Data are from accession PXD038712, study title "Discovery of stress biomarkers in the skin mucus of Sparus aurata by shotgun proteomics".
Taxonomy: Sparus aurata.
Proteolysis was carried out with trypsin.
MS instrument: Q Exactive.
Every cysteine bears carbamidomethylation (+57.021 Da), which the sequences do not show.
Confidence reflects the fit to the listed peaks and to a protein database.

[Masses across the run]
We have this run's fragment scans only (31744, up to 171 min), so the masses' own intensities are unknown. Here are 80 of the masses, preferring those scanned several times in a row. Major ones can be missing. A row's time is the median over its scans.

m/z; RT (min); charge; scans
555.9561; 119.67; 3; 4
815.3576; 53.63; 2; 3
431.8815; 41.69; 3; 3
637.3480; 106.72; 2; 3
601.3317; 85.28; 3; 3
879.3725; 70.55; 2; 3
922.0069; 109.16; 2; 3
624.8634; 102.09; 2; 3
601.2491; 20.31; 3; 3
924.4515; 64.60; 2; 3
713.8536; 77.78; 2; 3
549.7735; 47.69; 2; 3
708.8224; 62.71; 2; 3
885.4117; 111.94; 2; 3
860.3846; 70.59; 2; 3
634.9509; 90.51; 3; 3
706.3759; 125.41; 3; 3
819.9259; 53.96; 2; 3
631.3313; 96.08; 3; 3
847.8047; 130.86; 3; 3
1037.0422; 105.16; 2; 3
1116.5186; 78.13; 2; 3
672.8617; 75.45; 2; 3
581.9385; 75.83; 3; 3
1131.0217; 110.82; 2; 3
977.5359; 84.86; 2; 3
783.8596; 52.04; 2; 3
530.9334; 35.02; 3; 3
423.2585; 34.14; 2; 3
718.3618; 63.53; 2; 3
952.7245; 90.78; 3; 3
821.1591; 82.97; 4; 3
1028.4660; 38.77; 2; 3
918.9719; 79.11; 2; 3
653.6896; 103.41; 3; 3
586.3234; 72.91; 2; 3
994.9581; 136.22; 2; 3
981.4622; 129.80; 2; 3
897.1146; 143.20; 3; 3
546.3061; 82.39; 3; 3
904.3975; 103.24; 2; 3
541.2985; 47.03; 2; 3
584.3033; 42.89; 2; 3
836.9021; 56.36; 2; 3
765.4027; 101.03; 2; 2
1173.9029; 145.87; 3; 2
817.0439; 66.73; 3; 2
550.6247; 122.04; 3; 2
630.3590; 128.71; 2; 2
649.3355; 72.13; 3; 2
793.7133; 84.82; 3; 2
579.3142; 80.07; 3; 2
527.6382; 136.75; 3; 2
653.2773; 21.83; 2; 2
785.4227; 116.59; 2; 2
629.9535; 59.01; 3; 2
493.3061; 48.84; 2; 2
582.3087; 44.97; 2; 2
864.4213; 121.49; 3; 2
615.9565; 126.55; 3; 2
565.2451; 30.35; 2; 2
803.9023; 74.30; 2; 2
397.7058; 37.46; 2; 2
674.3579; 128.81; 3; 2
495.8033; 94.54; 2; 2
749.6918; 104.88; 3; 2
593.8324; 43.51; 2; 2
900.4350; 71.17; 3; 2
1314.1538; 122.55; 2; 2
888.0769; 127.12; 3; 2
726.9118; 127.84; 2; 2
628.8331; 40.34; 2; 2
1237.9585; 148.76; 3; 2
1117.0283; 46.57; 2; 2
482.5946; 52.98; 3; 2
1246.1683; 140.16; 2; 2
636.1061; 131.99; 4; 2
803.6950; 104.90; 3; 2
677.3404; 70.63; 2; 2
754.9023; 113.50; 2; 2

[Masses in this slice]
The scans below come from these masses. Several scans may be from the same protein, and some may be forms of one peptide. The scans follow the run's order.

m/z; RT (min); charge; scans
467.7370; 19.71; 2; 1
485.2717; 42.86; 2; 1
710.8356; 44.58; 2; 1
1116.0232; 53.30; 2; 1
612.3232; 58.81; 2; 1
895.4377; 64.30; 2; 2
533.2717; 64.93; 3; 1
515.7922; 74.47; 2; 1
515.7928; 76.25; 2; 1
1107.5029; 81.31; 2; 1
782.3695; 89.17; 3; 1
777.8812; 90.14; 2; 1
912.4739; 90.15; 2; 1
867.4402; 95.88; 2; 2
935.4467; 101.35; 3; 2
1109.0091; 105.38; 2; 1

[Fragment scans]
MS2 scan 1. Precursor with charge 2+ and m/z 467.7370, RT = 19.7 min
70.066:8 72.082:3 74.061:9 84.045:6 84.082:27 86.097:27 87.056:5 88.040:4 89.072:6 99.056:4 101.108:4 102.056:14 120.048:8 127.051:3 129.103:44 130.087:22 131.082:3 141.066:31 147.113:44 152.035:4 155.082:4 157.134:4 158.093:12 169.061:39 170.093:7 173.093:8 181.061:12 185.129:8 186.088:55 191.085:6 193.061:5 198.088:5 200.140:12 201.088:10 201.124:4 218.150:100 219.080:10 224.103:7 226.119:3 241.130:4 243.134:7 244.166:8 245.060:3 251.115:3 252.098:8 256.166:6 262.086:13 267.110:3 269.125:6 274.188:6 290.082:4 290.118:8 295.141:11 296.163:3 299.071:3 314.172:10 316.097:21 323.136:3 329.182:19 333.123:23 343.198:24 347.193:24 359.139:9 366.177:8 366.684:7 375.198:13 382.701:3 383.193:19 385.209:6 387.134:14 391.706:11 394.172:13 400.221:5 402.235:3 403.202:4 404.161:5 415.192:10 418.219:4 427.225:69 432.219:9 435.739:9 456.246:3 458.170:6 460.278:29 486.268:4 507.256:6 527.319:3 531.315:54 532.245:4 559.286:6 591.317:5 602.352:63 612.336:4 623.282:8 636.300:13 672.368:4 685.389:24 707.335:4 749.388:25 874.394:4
Fragment ions:
ion	m/z
y1 +K	147.113
y2 +A	218.150
y3 +E	347.193
y4 +L	460.278
y5 +A	531.315
y6 +A	602.352
y7 +M[+15.9949]	749.388
y7^2	375.198
y8^2 +N	432.219
b2 +AN	186.088
b3 +M[+15.9949]	333.123
b4 +A	404.161
y1-18	129.103
y1-17	130.087
y2-18	200.140
y2-17	201.124
y3-18	329.182
y7-64	685.389
y7-64^2	343.198
y7-17^2	366.684
y8-64^2	400.221
b2-17	169.061
b3-64	269.125
b3-17	316.097
b4-17	387.134
b5-17	458.170
a2	158.093
parent-64^2	435.739
int. AL-28	157.134
int. EA-28	173.093
int. AL	185.129
int. M[+15.9949]A-28	191.085
int. EA	201.088
int. M[+15.9949]A	219.080
int. LE	243.134
int. AAL	256.166
int. NM[+15.9949]	262.086
int. M[+15.9949]AA	290.118
int. ALE-18	296.163
int. ALE	314.172
int. AALE	385.209
int. M[+15.9949]AAL	403.202
immonium E-18	84.045
immonium K-17	84.082
immonium L/I	86.097
immonium N	87.056
immonium K	101.108
immonium E	102.056
Putative IDs: {"ANM[+15.9949]AALEAK": 0.99}
Source protein: Myosin-9 (MYH9, A0A671YF98)

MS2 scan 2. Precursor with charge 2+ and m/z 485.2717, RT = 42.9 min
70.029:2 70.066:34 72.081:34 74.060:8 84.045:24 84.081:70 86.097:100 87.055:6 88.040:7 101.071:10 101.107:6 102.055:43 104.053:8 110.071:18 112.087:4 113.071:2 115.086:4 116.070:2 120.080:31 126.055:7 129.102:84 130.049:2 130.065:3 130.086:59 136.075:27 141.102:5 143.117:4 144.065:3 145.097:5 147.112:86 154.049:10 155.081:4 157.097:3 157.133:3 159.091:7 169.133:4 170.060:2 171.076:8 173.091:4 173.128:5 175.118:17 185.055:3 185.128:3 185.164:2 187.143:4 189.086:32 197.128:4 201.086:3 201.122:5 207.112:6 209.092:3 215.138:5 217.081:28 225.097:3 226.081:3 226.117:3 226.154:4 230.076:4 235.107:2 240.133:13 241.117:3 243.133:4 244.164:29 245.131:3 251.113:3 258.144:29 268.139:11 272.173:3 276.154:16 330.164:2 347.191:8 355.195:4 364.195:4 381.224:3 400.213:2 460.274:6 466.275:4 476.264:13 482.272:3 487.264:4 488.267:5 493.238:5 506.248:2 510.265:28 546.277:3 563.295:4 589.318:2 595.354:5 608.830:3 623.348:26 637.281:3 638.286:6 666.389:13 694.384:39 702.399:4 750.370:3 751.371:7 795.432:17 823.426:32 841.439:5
Fragment ions:
ion	m/z
y1 +K	147.112
y2 +E	276.154
y3 +A	347.191
y4 +L	460.274
y5 +E	589.318
y6 +L	702.399
b2 +[-17.0265]-QR	268.139
b3 +L	381.224
b4 +E	510.265
b5 +L	623.348
b6 +A	694.384
b7 +E	823.426
y1-18	129.102
y1-17	130.086
y2-18	258.144
y3-17	330.164
b2-17	251.113
b3-17	364.195
b4-17	493.238
a1	84.045
a4	482.272
a5	595.354
a6	666.389
a7	795.432
parent-18^2	476.264
immonium K-17	84.081
immonium L/I	86.097
immonium Q	101.071
immonium K	101.107
immonium E	102.055
immonium R-17	112.087
Putative IDs: {"[-17.0265]-QRLELAEK": 0.99}
Source protein: Myosin-9 (MYH9, A0A671YF98)

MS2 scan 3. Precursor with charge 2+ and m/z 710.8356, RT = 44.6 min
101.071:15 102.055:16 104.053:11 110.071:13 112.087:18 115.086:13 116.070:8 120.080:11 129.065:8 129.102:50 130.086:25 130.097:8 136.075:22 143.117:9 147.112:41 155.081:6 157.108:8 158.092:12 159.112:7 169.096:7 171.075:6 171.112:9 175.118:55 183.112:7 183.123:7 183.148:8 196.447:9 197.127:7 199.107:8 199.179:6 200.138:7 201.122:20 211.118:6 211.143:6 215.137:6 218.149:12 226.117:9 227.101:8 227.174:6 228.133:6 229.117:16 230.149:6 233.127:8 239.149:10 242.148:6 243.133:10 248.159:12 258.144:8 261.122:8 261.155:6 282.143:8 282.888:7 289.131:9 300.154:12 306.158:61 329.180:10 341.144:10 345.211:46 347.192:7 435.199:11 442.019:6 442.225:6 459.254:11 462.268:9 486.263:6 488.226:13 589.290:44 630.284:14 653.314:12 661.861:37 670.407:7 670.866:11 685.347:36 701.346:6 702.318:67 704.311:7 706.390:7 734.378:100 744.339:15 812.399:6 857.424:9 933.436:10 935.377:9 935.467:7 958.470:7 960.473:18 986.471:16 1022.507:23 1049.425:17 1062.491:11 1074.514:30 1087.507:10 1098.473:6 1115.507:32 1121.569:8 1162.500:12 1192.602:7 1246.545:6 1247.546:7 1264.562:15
Fragment ions:
ion	m/z
y1 +R	175.118
y2 +M	306.158
y3 +E	435.199
y7	933.436
y8 +E	1062.491
y10 +AM	1264.562
b4	488.226
b6 +QQ	744.339
b7 +L	857.424
b8 +E	986.471
b9 +E	1115.507
b10 +M	1246.545
y1-18	157.108
y1-17	158.092
y2-17	289.131
b2-17	211.118
b9-17	1098.473
a8	958.470
a9	1087.507
parent-17^2	702.318
immonium Q	101.071
immonium E	102.055
immonium M	104.053
immonium R-17	112.087
b10 M+1	1247.546
Putative IDs: {"RAMEQQLEEMR": 0.99}
Source protein: Myosin-9 (MYH9, A0A671YF98)
Probable co-eluting peptide: YPLNCADPTSER (2+, m/z 711.82): b2 261.122, y5 589.290, y8 935.377, y9 1049.425, y10 1162.500

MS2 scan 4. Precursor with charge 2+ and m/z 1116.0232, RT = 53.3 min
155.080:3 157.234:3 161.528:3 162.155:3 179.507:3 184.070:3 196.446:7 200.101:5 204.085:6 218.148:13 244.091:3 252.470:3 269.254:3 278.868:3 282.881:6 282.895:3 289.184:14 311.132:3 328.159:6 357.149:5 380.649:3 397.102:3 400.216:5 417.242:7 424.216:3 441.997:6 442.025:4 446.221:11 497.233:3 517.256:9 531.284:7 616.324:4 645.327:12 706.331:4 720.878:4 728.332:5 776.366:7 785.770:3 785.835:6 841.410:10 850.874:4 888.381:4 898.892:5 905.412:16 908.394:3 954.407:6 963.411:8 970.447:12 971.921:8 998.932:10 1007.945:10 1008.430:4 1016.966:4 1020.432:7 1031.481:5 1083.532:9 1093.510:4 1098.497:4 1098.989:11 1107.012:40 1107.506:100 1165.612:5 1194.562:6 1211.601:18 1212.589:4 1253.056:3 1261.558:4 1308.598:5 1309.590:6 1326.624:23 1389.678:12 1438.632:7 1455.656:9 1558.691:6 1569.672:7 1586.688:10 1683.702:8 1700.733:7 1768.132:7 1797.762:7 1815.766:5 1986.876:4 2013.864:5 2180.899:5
Fragment ions:
ion	m/z
y2 +AK	218.148
y3 +A	289.184
y4 +Q	417.242
y5 +N	531.284
y6 +N	645.327
y7 +M	776.366
y8 +E	905.412
y9 +D	1020.432
b2 +QA	200.101
b3 +Q	328.159
b7	841.410
b8 +E	970.447
b9 +L	1083.532
b10 +Q	1211.601
b11 +D	1326.624
b12 +E	1455.656
b12^2	728.332
b13 +M	1586.688
b14 +N	1700.733
b14^2	850.874
b16^2 +NQ	971.921
b17 +A	2013.864
y4-17	400.216
y8-17	888.381
y17-17^2	1007.945
b3-17	311.132
b4-17	424.216
b10-17	1194.562
b11-18	1308.598
b11-17	1309.590
b12-17	1438.632
b13-17	1569.672
b14-17	1683.702
b15-17	1797.762
b15-18^2	898.892
b16-17^2	963.411
b17-17^2	998.932
parent-18^2	1107.012
parent-17^2	1107.506
int. QD	244.091
int. NNQ	357.149
Putative IDs: {"QAQLERDELQDEMNNQAAK": 0.99}
Source protein: Myosin-9 (MYH9, A0A671YF98)

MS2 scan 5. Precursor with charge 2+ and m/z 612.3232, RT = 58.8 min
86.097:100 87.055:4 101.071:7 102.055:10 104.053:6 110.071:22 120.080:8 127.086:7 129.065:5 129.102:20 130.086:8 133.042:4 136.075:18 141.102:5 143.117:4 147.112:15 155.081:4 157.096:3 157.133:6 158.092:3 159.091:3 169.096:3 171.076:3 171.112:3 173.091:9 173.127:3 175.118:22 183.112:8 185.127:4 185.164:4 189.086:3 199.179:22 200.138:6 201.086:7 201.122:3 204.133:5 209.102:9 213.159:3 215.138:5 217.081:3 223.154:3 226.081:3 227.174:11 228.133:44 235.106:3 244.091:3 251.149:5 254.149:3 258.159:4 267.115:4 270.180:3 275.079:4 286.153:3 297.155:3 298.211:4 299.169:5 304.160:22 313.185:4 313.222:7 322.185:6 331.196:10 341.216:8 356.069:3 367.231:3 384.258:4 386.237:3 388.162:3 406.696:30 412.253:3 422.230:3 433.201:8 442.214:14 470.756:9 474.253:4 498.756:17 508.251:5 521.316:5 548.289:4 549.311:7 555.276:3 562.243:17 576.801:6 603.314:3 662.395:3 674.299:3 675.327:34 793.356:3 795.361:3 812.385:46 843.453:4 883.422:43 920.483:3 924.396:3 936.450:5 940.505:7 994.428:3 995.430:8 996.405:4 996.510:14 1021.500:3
Fragment ions:
ion	m/z
y1 +R	175.118
y2 +E	304.160
y3 +E	433.201
y4 +E	562.243
y5 +L	675.327
y6 +H	812.385
y6^2	406.696
y7 +A	883.422
y7^2	442.214
y8 +L	996.510
y8^2	498.756
y9^2 +V	548.289
y10^2 +G	576.801
b2 +AG	129.065
b3 +V	228.133
b4 +L	341.216
b5 +A	412.253
b6 +H	549.311
b7 +L	662.395
b9 +EE	920.483
y1-17	158.092
y2-18	286.153
y6-17	795.361
a2	101.071
a3	200.138
a4	313.222
a5	384.258
a6	521.316
parent-18^2	603.314
int. GV-28	129.102
int. GV	157.096
int. LA-28	157.133
int. LA	185.127
int. VL-28	185.164
int. AH	209.102
int. VL	213.159
int. HL-28	223.154
int. HL	251.149
int. GVL	270.180
int. LAH	322.185
immonium L/I	86.097
immonium E	102.055
immonium H	110.071
Putative IDs: {"AGVLAHLEEER": 0.99}
Source protein: Myosin-9 (MYH9, A0A671YF98)

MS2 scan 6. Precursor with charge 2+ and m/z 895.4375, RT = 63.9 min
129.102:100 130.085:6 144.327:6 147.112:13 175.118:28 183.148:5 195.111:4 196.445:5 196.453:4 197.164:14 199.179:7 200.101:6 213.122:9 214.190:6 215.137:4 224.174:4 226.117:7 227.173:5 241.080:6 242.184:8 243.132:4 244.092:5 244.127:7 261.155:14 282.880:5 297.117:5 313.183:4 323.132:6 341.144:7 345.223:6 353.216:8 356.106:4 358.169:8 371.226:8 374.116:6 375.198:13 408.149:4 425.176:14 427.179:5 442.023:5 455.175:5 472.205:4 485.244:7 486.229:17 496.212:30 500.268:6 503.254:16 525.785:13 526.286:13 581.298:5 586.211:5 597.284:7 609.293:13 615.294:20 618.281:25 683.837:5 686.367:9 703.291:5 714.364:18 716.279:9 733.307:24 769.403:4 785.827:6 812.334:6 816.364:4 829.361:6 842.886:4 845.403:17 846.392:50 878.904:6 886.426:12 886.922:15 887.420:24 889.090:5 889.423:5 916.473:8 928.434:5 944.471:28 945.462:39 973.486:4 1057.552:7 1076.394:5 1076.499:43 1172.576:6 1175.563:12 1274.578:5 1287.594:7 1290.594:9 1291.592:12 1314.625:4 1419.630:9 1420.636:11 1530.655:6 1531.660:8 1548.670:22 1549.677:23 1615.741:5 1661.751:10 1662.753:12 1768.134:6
Fragment ions:
ion	m/z
y1 +K	147.112
y2 +N	261.155
y3 +N	375.198
y4 +Q	503.254
y5 +D	618.281
y6 +D	733.307
y7 +L	846.392
y8 +V	945.462
y9 +M	1076.499
y10 +V	1175.563
y11 +D	1290.594
y12 +E	1419.630
y13 +E	1548.670
y14 +I	1661.751
b2 +KI	242.184
b3 +E	371.226
b4 +E	500.268
b5 +D	615.294
b6 +V	714.364
b7 +M	845.403
b8 +V	944.471
b9 +L	1057.552
b10 +D	1172.576
b11 +D	1287.594
y1-18	129.102
y1-17	130.085
y2-17	244.127
y3-17	358.169
y4-18	485.244
y4-17	486.229
y6-17	716.279
y7-17	829.361
y8-17	928.434
y13-18	1530.655
y13-17	1531.660
b2-18	224.174
b3-18	353.216
b5-18	597.284
a2	214.190
a6	686.367
a8	916.473
parent-18^2	886.426
parent-17^2	886.922
int. IE-28	215.137
int. IE	243.132
int. DQ	244.092
int. EED-18	356.106
int. EED	374.116
parent-17^2 M+1	887.420
y11 M+1	1291.592
y12 M+1	1420.636
y13 M+1	1549.677
y14 M+1	1662.753
Putative IDs: {"KIEEDVMVLDDQNNK": 0.99}
Source protein: Myosin-9 (MYH9, A0A671YF98)

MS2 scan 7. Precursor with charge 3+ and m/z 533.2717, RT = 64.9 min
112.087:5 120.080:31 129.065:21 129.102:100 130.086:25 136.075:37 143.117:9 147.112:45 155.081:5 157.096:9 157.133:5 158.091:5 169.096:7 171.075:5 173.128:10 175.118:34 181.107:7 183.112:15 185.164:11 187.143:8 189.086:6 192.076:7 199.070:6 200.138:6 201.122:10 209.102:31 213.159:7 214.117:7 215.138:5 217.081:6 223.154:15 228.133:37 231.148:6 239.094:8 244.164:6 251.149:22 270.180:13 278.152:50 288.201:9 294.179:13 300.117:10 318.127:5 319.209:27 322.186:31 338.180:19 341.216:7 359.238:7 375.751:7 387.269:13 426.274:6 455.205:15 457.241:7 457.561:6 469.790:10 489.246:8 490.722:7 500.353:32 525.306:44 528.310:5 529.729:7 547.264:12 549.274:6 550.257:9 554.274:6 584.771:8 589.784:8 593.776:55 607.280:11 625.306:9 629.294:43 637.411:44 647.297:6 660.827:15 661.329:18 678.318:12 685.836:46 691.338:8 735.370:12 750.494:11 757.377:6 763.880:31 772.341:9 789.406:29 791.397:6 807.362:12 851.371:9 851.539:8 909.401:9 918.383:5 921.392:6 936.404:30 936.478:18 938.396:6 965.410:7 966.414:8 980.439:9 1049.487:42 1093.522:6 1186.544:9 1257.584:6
Against scan 5, the neutral mass is about 374.16 Da heavier. The peaks in common include that scan's b2, b3 and b4. Moved by the same mass: that scan's y1 to 549.274 (y4 here), y2 to 678.318 (y5 here), y3 to 807.362 (y6 here), y4 to 936.404 (y7 here), y5 to 1049.487 (y8 here).
Fragment ions:
ion	m/z
y1 +K	147.112
y2 +M	278.152
y4 +RD	549.274
y5 +E	678.318
y6 +E	807.362
y7 +E	936.404
y8 +L	1049.487
y9 +H	1186.544
y9^2	593.776
y10 +A	1257.584
y10^2	629.294
y11^2 +L	685.836
y11^3	457.561
y12^2 +V	735.370
y13^2 +G	763.880
b2 +AG	129.065
b3 +V	228.133
b4 +L	341.216
b12^2	660.827
y1-18	129.102
y1-17	130.086
y9-18^2	584.771
a3	200.138
int. GVL	270.180
int. LAH	322.186
immonium R-17	112.087
b12^2 M+1	661.329
Putative IDs: {"AGVLAHLEEERDMK": 0.99}
Source protein: Myosin-9 (MYH9, A0A671YF98)
Probable co-eluting peptide: VNCSFYFK (2+, m/z 532.75): b2 214.117, y2 294.179, y3 457.241, y5 691.338, y6 851.371, y7 965.410

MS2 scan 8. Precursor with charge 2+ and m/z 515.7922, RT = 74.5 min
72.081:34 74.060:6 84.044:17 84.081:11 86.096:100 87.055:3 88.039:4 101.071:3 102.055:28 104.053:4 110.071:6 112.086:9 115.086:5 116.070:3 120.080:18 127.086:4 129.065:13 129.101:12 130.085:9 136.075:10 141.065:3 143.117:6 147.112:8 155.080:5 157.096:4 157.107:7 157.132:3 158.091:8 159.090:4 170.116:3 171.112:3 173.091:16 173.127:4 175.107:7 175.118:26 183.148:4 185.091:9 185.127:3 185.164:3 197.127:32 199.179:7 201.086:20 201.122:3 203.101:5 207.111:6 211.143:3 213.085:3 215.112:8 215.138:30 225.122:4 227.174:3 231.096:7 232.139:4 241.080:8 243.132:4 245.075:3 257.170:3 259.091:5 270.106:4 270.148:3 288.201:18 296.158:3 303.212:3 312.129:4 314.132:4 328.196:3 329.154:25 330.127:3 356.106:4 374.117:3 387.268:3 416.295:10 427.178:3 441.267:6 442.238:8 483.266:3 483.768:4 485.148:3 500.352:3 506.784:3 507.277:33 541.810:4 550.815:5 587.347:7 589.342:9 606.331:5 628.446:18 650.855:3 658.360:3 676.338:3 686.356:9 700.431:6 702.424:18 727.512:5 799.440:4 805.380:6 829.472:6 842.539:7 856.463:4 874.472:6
Fragment ions:
ion	m/z
y1 +R	175.118
y2 +G	232.139
y5 +PFL	589.342
y6 +L	702.424
y8 +GD	874.472
b3 +RGD	329.154
b4 +L	442.238
b5^2 +P	270.148
b6 +F	686.356
b7 +L	799.440
b8 +G	856.463
y1-18	157.107
y1-17	158.091
y2-17	215.112
y3-17	328.196
b3-17	312.129
a6	658.360
parent-18^2	506.784
parent-17^2	507.277
immonium L/I	86.096
immonium D	88.039
immonium R-17	112.086
immonium F	120.080
Putative IDs: {"RGDLPFLGR": 0.99}
Source protein: Myosin-9 (MYH9, A0A671YF98)

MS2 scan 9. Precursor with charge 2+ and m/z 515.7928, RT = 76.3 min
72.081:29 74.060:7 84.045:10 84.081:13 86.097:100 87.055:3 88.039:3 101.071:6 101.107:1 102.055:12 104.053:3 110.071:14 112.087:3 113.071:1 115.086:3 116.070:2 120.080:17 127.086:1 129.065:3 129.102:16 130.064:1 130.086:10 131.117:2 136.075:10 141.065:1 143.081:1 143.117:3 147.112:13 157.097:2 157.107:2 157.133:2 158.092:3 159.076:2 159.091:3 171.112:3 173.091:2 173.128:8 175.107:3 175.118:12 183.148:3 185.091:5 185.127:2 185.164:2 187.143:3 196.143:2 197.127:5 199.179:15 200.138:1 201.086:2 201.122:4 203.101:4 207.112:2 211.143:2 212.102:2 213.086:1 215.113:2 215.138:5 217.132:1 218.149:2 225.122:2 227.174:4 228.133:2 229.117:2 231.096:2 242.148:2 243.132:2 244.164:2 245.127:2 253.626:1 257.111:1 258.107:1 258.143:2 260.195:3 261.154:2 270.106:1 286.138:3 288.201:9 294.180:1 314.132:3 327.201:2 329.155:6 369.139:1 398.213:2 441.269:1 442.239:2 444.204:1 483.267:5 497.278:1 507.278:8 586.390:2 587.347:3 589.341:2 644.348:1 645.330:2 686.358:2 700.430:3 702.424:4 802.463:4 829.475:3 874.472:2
The same precursor as scan 8, but 2 min later. Shared peaks include that scan's b3, b4, b6, y1, y5, y6 and y8.
Fragment ions:
ion	m/z
y1 +R	175.118
y5	589.341
y6 +L	702.424
y8 +GD	874.472
b3 +RGD	329.155
b4 +L	442.239
b6 +PF	686.358
y1-18	157.107
y1-17	158.092
y2-17	215.113
parent-17^2	507.278
int. GDL	286.138
immonium L/I	86.097
immonium D	88.039
immonium R-17	112.087
immonium F	120.080
Putative IDs: {"RGDLPFLGR": 0.98}
Source protein: Myosin-9 (MYH9, A0A671YF98)

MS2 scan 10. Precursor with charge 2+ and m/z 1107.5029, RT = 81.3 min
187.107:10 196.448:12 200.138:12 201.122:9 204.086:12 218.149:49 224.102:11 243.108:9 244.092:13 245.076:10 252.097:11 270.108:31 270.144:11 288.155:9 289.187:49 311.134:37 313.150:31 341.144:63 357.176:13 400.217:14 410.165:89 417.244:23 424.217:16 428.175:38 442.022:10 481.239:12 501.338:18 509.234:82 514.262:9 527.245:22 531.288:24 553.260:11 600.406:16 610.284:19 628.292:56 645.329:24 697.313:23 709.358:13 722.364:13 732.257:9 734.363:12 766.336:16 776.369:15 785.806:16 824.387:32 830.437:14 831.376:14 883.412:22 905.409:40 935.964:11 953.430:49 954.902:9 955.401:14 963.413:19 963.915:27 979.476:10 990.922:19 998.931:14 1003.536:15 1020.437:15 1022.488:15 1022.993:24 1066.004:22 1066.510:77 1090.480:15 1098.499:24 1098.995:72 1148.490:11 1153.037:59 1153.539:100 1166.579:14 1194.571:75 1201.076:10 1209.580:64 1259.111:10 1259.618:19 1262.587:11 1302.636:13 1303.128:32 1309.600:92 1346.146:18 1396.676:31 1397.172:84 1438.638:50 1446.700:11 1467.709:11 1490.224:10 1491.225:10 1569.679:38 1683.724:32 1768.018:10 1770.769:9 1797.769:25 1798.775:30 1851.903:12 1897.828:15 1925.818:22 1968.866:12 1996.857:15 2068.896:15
Relative to scan 4, this peptide measures about 17.04 Da lighter. Recurring here: that scan's y2, y3, y4, y5, y6, y7, y8 and y9. Shifted by that mass: scan 4's b7 to 824.387, b9 to 1066.510, b10 to 1194.571, b11 to 1309.600, b12 to 1438.638.
Fragment ions:
ion	m/z
y2 +AK	218.149
y3 +A	289.187
y4 +Q	417.244
y5 +N	531.288
y6 +N	645.329
y7 +M	776.369
y8 +E	905.409
y9 +D	1020.437
y10 +Q	1148.490
y14^2	831.376
b3 +[-17.0265]-QAQ	311.134
b4 +L	424.217
b5 +E	553.260
b6 +R	709.358
b7 +D	824.387
b8 +E	953.430
b9 +L	1066.510
b10 +Q	1194.571
b11 +D	1309.600
b12 +E	1438.638
b13 +M	1569.679
b14 +N	1683.724
b15 +N	1797.769
b16 +Q	1925.818
b16^2	963.413
b17 +A	1996.857
b17^2	998.931
y2-18	200.138
y2-17	201.122
y4-17	400.217
y5-17	514.262
b16-17^2	954.902
a10	1166.579
a16	1897.828
a17	1968.866
parent-18^2	1098.499
parent-17^2	1098.995
int. NQ	243.108
int. QD	244.092
int. DE	245.076
int. LQD	357.176
b16-17^2 M+1	955.401
b16^2 M+1	963.915
b15 M+1	1798.775
Putative IDs: {"[-17.0265]-QAQLERDELQDEMNNQAAK": 0.99}
Source protein: Myosin-9 (MYH9, A0A671YF98)

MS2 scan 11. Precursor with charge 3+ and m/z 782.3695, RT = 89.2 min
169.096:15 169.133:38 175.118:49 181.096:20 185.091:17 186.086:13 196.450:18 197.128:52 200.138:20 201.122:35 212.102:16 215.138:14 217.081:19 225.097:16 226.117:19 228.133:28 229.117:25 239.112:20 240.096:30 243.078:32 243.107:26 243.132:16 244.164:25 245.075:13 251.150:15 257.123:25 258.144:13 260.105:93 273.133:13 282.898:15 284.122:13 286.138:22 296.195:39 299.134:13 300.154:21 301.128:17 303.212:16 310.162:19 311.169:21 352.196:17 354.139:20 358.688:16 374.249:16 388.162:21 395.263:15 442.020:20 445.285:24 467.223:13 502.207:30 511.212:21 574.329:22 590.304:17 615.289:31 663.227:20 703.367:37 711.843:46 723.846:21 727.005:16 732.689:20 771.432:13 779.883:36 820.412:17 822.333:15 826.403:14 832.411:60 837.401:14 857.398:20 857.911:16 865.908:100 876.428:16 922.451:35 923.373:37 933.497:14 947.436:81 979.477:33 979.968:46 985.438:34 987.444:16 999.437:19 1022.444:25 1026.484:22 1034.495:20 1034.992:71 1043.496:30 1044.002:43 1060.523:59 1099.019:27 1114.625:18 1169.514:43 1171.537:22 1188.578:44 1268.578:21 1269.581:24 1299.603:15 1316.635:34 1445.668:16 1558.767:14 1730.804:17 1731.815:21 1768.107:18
Fragment ions:
ion	m/z
y8	947.436
y9 +L	1060.523
y10 +Q	1188.578
y11 +Q	1316.635
y12 +E	1445.668
y13 +L	1558.767
y13^2	779.883
y14^2 +D	837.401
y15 +G	1730.804
y15^2	865.908
y16^2 +I	922.451
y17^2 +N	979.477
y18^2 +Q	1043.496
b2 +MQ	260.105
b3 +Q	388.162
b4 +N	502.207
b5 +I	615.289
y10-17	1171.537
y11-17	1299.603
y15-17^2	857.398
y18-18^2	1034.495
y18-17^2	1034.992
y19-17^2	1099.019
b2-17	243.078
b11-17	1268.578
y18^2 M+1	1044.002
b11-17 M+1	1269.581
y15 M+1	1731.815
Putative IDs: {"MQQNIGDLEQQLDEEEAARQ": 0.35}
Source protein: Myosin-9 (MYH9, A0A671YF98), if the peptide is right

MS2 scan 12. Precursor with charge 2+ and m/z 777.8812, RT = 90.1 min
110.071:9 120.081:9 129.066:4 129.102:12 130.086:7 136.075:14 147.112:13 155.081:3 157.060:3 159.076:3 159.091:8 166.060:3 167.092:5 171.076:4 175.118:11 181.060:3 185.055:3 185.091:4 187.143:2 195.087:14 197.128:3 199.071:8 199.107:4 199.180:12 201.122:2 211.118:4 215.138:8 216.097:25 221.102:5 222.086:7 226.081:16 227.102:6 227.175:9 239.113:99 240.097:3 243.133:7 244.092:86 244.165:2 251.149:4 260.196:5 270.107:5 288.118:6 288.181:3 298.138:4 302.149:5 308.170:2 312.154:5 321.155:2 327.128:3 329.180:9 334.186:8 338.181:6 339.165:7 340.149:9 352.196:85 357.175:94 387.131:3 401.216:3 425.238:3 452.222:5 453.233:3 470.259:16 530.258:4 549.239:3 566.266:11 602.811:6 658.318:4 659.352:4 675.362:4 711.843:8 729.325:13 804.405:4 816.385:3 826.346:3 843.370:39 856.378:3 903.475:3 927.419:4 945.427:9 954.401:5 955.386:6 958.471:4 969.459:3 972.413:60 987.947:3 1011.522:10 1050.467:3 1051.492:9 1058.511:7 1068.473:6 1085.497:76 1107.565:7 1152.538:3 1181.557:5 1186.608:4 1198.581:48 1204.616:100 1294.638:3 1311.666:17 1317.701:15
Fragment ions:
ion	m/z
y1 +R	175.118
y2 +Y	338.181
y3 +N	452.222
y4 +N	566.266
y5 +Y	729.325
y6 +N	843.370
y7 +E	972.413
y8 +L	1085.497
y9 +L	1198.581
y10 +L	1311.666
b2 +NE	244.092
b3 +L	357.175
b4 +L	470.259
y2-17	321.155
y4-17	549.239
y6-17	826.346
y7-18	954.401
y7-17	955.386
y8-17	1068.473
y9-17	1181.557
y10-17	1294.638
b2-18	226.081
b3-18	339.165
b3-17	340.149
b4-17	453.233
a2	216.097
a3	329.180
int. LL-28	199.180
int. EL-28	215.138
int. LL	227.175
int. EL	243.133
immonium Y	136.075
Putative IDs: {"NELLLENYNNYR": 0.99}
Source protein: Myosin-9 (MYH9, A0A671YF98)
Probable co-eluting peptide: THLPGFVEQASELK (2+, m/z 778.41): y1 147.112, b2 239.113, y2 260.196, b3 352.196, y6 675.362, y7 804.405, y8 903.475, y10 1107.565, y11 1204.616, y12 1317.701

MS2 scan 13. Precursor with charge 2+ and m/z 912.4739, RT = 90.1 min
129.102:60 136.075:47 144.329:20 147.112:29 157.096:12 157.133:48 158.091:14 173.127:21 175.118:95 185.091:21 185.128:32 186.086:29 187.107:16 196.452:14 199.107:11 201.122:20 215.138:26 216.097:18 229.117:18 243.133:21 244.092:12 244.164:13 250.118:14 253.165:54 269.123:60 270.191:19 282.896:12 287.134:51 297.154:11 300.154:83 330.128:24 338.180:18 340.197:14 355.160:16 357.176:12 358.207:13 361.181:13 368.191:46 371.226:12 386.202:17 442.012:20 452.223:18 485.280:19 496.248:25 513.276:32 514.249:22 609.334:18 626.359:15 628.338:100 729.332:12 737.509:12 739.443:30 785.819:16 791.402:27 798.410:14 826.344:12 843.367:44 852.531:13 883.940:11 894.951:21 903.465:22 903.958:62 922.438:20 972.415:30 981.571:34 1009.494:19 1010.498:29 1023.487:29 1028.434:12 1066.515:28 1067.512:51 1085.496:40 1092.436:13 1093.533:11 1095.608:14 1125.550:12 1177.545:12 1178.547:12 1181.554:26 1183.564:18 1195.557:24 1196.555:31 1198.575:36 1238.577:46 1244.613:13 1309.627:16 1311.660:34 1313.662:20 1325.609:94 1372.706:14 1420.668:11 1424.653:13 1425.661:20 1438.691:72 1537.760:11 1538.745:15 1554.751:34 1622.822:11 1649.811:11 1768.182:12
Against scan 12, this peptide measures about 269.19 Da heavier. Shared peaks include that scan's y2, y3, y5, y6, y7, y8, y9 and y10. Moved by the same mass: scan 12's b2 to 513.276 (b4 here), b3 to 626.359 (b5 here), b4 to 739.443 (b6 here).
Fragment ions:
ion	m/z
y1 +R	175.118
y2 +Y	338.180
y3 +N	452.223
y5 +YN	729.332
y6 +N	843.367
y7 +E	972.415
y8 +L	1085.496
y9 +L	1198.575
y10 +L	1311.660
y12 +NE	1554.751
b2 +LR	270.191
b4 +NE	513.276
b5 +L	626.359
b6 +L	739.443
b7 +L	852.531
b8 +E	981.571
b9 +N	1095.608
b11 +YN	1372.706
b13 +NY	1649.811
y1-17	158.091
y6-17	826.344
y9-17	1181.554
b2-17	253.165
b4-17	496.248
b5-17	609.334
a4	485.280
parent-18^2	903.465
parent-17^2	903.958
int. NEL	357.176
immonium Y	136.075
Putative IDs: {"LRNELLLENYNNYR": 0.99}
Source protein: Myosin-9 (MYH9, A0A671YF98)
Probable co-eluting peptide: AIDVDIEGPDVDIEGHK (2+, m/z 911.45): y1 147.112, b2 185.128, b3 300.154, b5 514.249, y9 1009.494, y10 1066.515, y11 1195.557

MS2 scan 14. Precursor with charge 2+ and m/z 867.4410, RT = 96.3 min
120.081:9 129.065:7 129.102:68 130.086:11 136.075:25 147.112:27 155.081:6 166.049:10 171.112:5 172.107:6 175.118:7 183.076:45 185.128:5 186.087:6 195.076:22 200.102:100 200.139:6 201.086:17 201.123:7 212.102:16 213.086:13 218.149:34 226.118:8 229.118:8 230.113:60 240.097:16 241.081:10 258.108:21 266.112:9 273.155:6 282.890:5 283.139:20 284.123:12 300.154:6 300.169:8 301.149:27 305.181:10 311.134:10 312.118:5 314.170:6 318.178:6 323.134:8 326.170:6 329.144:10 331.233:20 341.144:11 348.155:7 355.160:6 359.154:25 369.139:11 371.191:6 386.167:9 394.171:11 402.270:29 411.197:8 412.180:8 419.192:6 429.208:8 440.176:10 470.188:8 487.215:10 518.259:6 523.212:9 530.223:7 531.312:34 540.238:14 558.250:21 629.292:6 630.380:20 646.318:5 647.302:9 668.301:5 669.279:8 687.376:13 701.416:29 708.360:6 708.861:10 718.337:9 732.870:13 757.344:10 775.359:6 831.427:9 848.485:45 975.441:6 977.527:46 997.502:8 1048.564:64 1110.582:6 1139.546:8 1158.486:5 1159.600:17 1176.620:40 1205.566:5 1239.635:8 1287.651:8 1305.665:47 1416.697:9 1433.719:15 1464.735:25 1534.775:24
Fragment ions:
ion	m/z
y1 +K	147.112
y2 +A	218.149
y3 +L	331.233
y4 +A	402.270
y5 +E	531.312
y6 +V	630.380
y7 +A	701.416
y8 +F	848.485
y9 +E	977.527
y10 +A	1048.564
y11 +Q	1176.620
y12 +E	1305.665
y13 +Q	1433.719
y14 +T	1534.775
b2 +AQ	200.102
b3 +T	301.149
b4 +Q	429.208
b5 +E	558.250
b7 +QA	757.344
y1-18	129.102
y1-17	130.086
y2-18	200.139
y2-17	201.123
y11-17	1159.600
y12-18	1287.651
y13-17	1416.697
y13-18^2	708.360
b2-17	183.076
b3-18	283.139
b3-17	284.123
b4-18	411.197
b4-17	412.180
b5-18	540.238
b6-18	668.301
b6-17	669.279
a2	172.107
a3	273.155
int. AV	171.112
int. AL	185.128
int. AE	201.086
int. QT-18	212.102
int. VE	229.118
int. QT	230.113
int. QE-18	240.097
int. QE	258.108
int. AVE	300.154
int. EQA-18	311.134
int. EAL	314.170
int. FAV	318.178
int. EQA	329.144
int. TQE-18	341.144
int. AEF	348.155
int. TQE	359.154
int. AVEA	371.191
int. QEQ	386.167
int. AEFA	419.192
int. QTQE	487.215
immonium F	120.081
y13-18^2 M+1	708.861
Putative IDs: {"AQTQEQAEFAVEALAK": 0.99}
Source protein: Myosin-9 (MYH9, A0A671YF98)

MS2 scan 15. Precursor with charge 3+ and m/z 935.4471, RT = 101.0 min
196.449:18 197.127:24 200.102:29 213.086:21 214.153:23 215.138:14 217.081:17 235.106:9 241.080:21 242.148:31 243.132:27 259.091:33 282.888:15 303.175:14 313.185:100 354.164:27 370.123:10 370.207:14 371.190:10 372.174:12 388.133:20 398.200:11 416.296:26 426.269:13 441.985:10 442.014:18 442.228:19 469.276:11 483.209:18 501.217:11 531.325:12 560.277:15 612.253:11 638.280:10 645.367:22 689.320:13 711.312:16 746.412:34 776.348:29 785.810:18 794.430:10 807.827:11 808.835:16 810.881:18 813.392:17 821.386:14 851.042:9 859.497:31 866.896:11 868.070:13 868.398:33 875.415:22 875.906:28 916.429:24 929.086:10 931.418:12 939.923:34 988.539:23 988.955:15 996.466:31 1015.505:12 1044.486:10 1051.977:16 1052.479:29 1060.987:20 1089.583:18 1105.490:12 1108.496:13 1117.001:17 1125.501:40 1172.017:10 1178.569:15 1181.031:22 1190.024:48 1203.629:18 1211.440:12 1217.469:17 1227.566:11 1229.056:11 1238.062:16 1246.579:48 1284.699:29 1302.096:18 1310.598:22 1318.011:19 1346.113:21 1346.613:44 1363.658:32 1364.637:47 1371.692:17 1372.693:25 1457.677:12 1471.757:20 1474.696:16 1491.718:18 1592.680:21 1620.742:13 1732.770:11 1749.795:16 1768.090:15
Fragment ions:
ion	m/z
y3 +RLK	416.296
y4 +D	531.325
y5 +N	645.367
y6 +T	746.412
y7 +L	859.497
y8 +E	988.539
y9 +T	1089.583
y10 +N	1203.629
y11 +C	1363.658
y12 +Q	1491.718
y13 +E	1620.742
y13^2	810.881
y14 +E	1749.795
y15^2 +E	939.923
y16^2 +L	996.466
y17^2 +E	1060.987
y18^2 +E	1125.501
y19^2 +E	1190.024
y20^2 +L	1246.579
y21^2 +Q	1310.598
y22^2 +A	1346.113
b3 +IAQ	313.185
b4 +L	426.269
b7 +EEE	813.392
y12-17	1474.696
y14-17	1732.770
y14-17^2	866.896
y15-17^2	931.418
y17-18^2	1051.977
y17-17^2	1052.479
y18-17^2	1117.001
y19-18^2	1181.031
y20-17^2	1238.062
y21-17^2	1302.096
int. LT-18	197.127
int. AQ	200.102
int. QL-28	214.153
int. LT	215.138
int. EE-18	241.080
int. QL	242.148
int. LE	243.132
int. EE	259.091
int. LEE-18	354.164
int. EEE-18	370.123
int. QLE	371.190
int. LEE	372.174
int. EEE	388.133
int. AQLE	442.228
int. LEEE	501.217
y22^2 M+1	1346.613
Putative IDs: {"IAQLEEELEEEQCNTELTNDRLK": 0.99}
Source protein: Myosin-9 (MYH9, A0A671YF98)

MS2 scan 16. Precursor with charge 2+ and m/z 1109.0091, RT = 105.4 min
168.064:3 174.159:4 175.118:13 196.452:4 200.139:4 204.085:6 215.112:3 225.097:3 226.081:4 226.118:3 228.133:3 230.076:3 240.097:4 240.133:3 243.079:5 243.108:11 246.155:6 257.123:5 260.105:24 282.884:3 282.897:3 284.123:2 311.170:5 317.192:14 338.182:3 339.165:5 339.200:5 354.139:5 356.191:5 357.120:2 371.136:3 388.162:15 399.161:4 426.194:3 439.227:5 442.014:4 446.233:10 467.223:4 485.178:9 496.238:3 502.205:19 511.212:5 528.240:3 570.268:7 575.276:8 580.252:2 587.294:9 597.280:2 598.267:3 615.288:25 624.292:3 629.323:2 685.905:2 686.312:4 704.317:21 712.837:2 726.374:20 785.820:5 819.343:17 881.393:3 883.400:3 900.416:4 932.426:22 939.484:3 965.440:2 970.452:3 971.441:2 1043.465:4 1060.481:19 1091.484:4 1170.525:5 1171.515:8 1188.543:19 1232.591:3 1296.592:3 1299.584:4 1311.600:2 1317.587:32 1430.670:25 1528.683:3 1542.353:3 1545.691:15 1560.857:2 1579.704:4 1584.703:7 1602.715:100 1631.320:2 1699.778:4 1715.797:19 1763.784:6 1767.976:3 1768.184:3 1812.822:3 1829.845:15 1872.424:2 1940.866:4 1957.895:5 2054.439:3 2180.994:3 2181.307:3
Fragment ions:
ion	m/z
y1 +R	175.118
y2 +A	246.155
y3 +A	317.192
y4 +E	446.233
y5 +E	575.276
y6 +E	704.317
y7 +D	819.343
y8 +L	932.426
y9 +Q	1060.481
y10 +Q	1188.543
y11 +E	1317.587
y12 +L	1430.670
y13 +D	1545.691
y14 +G	1602.715
y15 +I	1715.797
y16 +N	1829.845
y17 +Q	1957.895
b2 +MQ	260.105
b3 +Q	388.162
b4 +N	502.205
b5 +I	615.288
b8 +GDL	900.416
y6-18	686.312
y9-17	1043.465
y10-18	1170.525
y10-17	1171.515
y11-18	1299.584
y14-18	1584.703
y16-17	1812.822
y17-17	1940.866
y17-18^2	970.452
b2-17	243.079
b3-17	371.136
b4-17	485.178
b5-18	597.280
b5-17	598.267
b8-17	883.400
a5	587.294
int. NI-28	200.139
int. QN-28	215.112
int. NI	228.133
int. QN	243.108
int. QQ	257.123
int. QNI	356.191
Putative IDs: {"MQQNIGDLEQQLDEEEAAR": 0.99}
Source protein: Myosin-9 (MYH9, A0A671YF98)

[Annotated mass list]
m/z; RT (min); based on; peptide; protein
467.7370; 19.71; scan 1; ANM[+15.9949]AALEAK; MYH9
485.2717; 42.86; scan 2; [-17.0265]-QRLELAEK; MYH9
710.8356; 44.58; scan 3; RAMEQQLEEMR; MYH9
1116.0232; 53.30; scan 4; QAQLERDELQDEMNNQAAK; MYH9
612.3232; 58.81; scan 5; AGVLAHLEEER; MYH9
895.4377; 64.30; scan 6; KIEEDVMVLDDQNNK; MYH9
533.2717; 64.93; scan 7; AGVLAHLEEERDMK; MYH9
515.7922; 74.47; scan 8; RGDLPFLGR; MYH9
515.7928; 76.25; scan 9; RGDLPFLGR; MYH9
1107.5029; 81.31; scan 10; [-17.0265]-QAQLERDELQDEMNNQAAK; MYH9
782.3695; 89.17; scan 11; MQQNIGDLEQQLDEEEAARQ (only a guess); MYH9, if the peptide is right
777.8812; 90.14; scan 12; NELLLENYNNYR; MYH9
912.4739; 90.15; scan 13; LRNELLLENYNNYR; MYH9
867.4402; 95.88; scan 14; AQTQEQAEFAVEALAK; MYH9
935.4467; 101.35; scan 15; IAQLEEELEEEQCNTELTNDRLK; MYH9
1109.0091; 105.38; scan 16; MQQNIGDLEQQLDEEEAAR; MYH9

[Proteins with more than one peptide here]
- Scans 1, 2, 3, 4, 5, 6, 7, 8, 9, 10, 12, 13, 14, 15 and 16: 13 peptides of Myosin-9 (MYH9, A0A671YF98). These scans cover residues 289-302, 405-420, 774-787, 950-968, 984-998, 1271-1278, 1532-1542, 1702-1720, 1735-1757, 1811-1819 and 1927-1935 of its 1961 residues. Scan 11 may belong here too.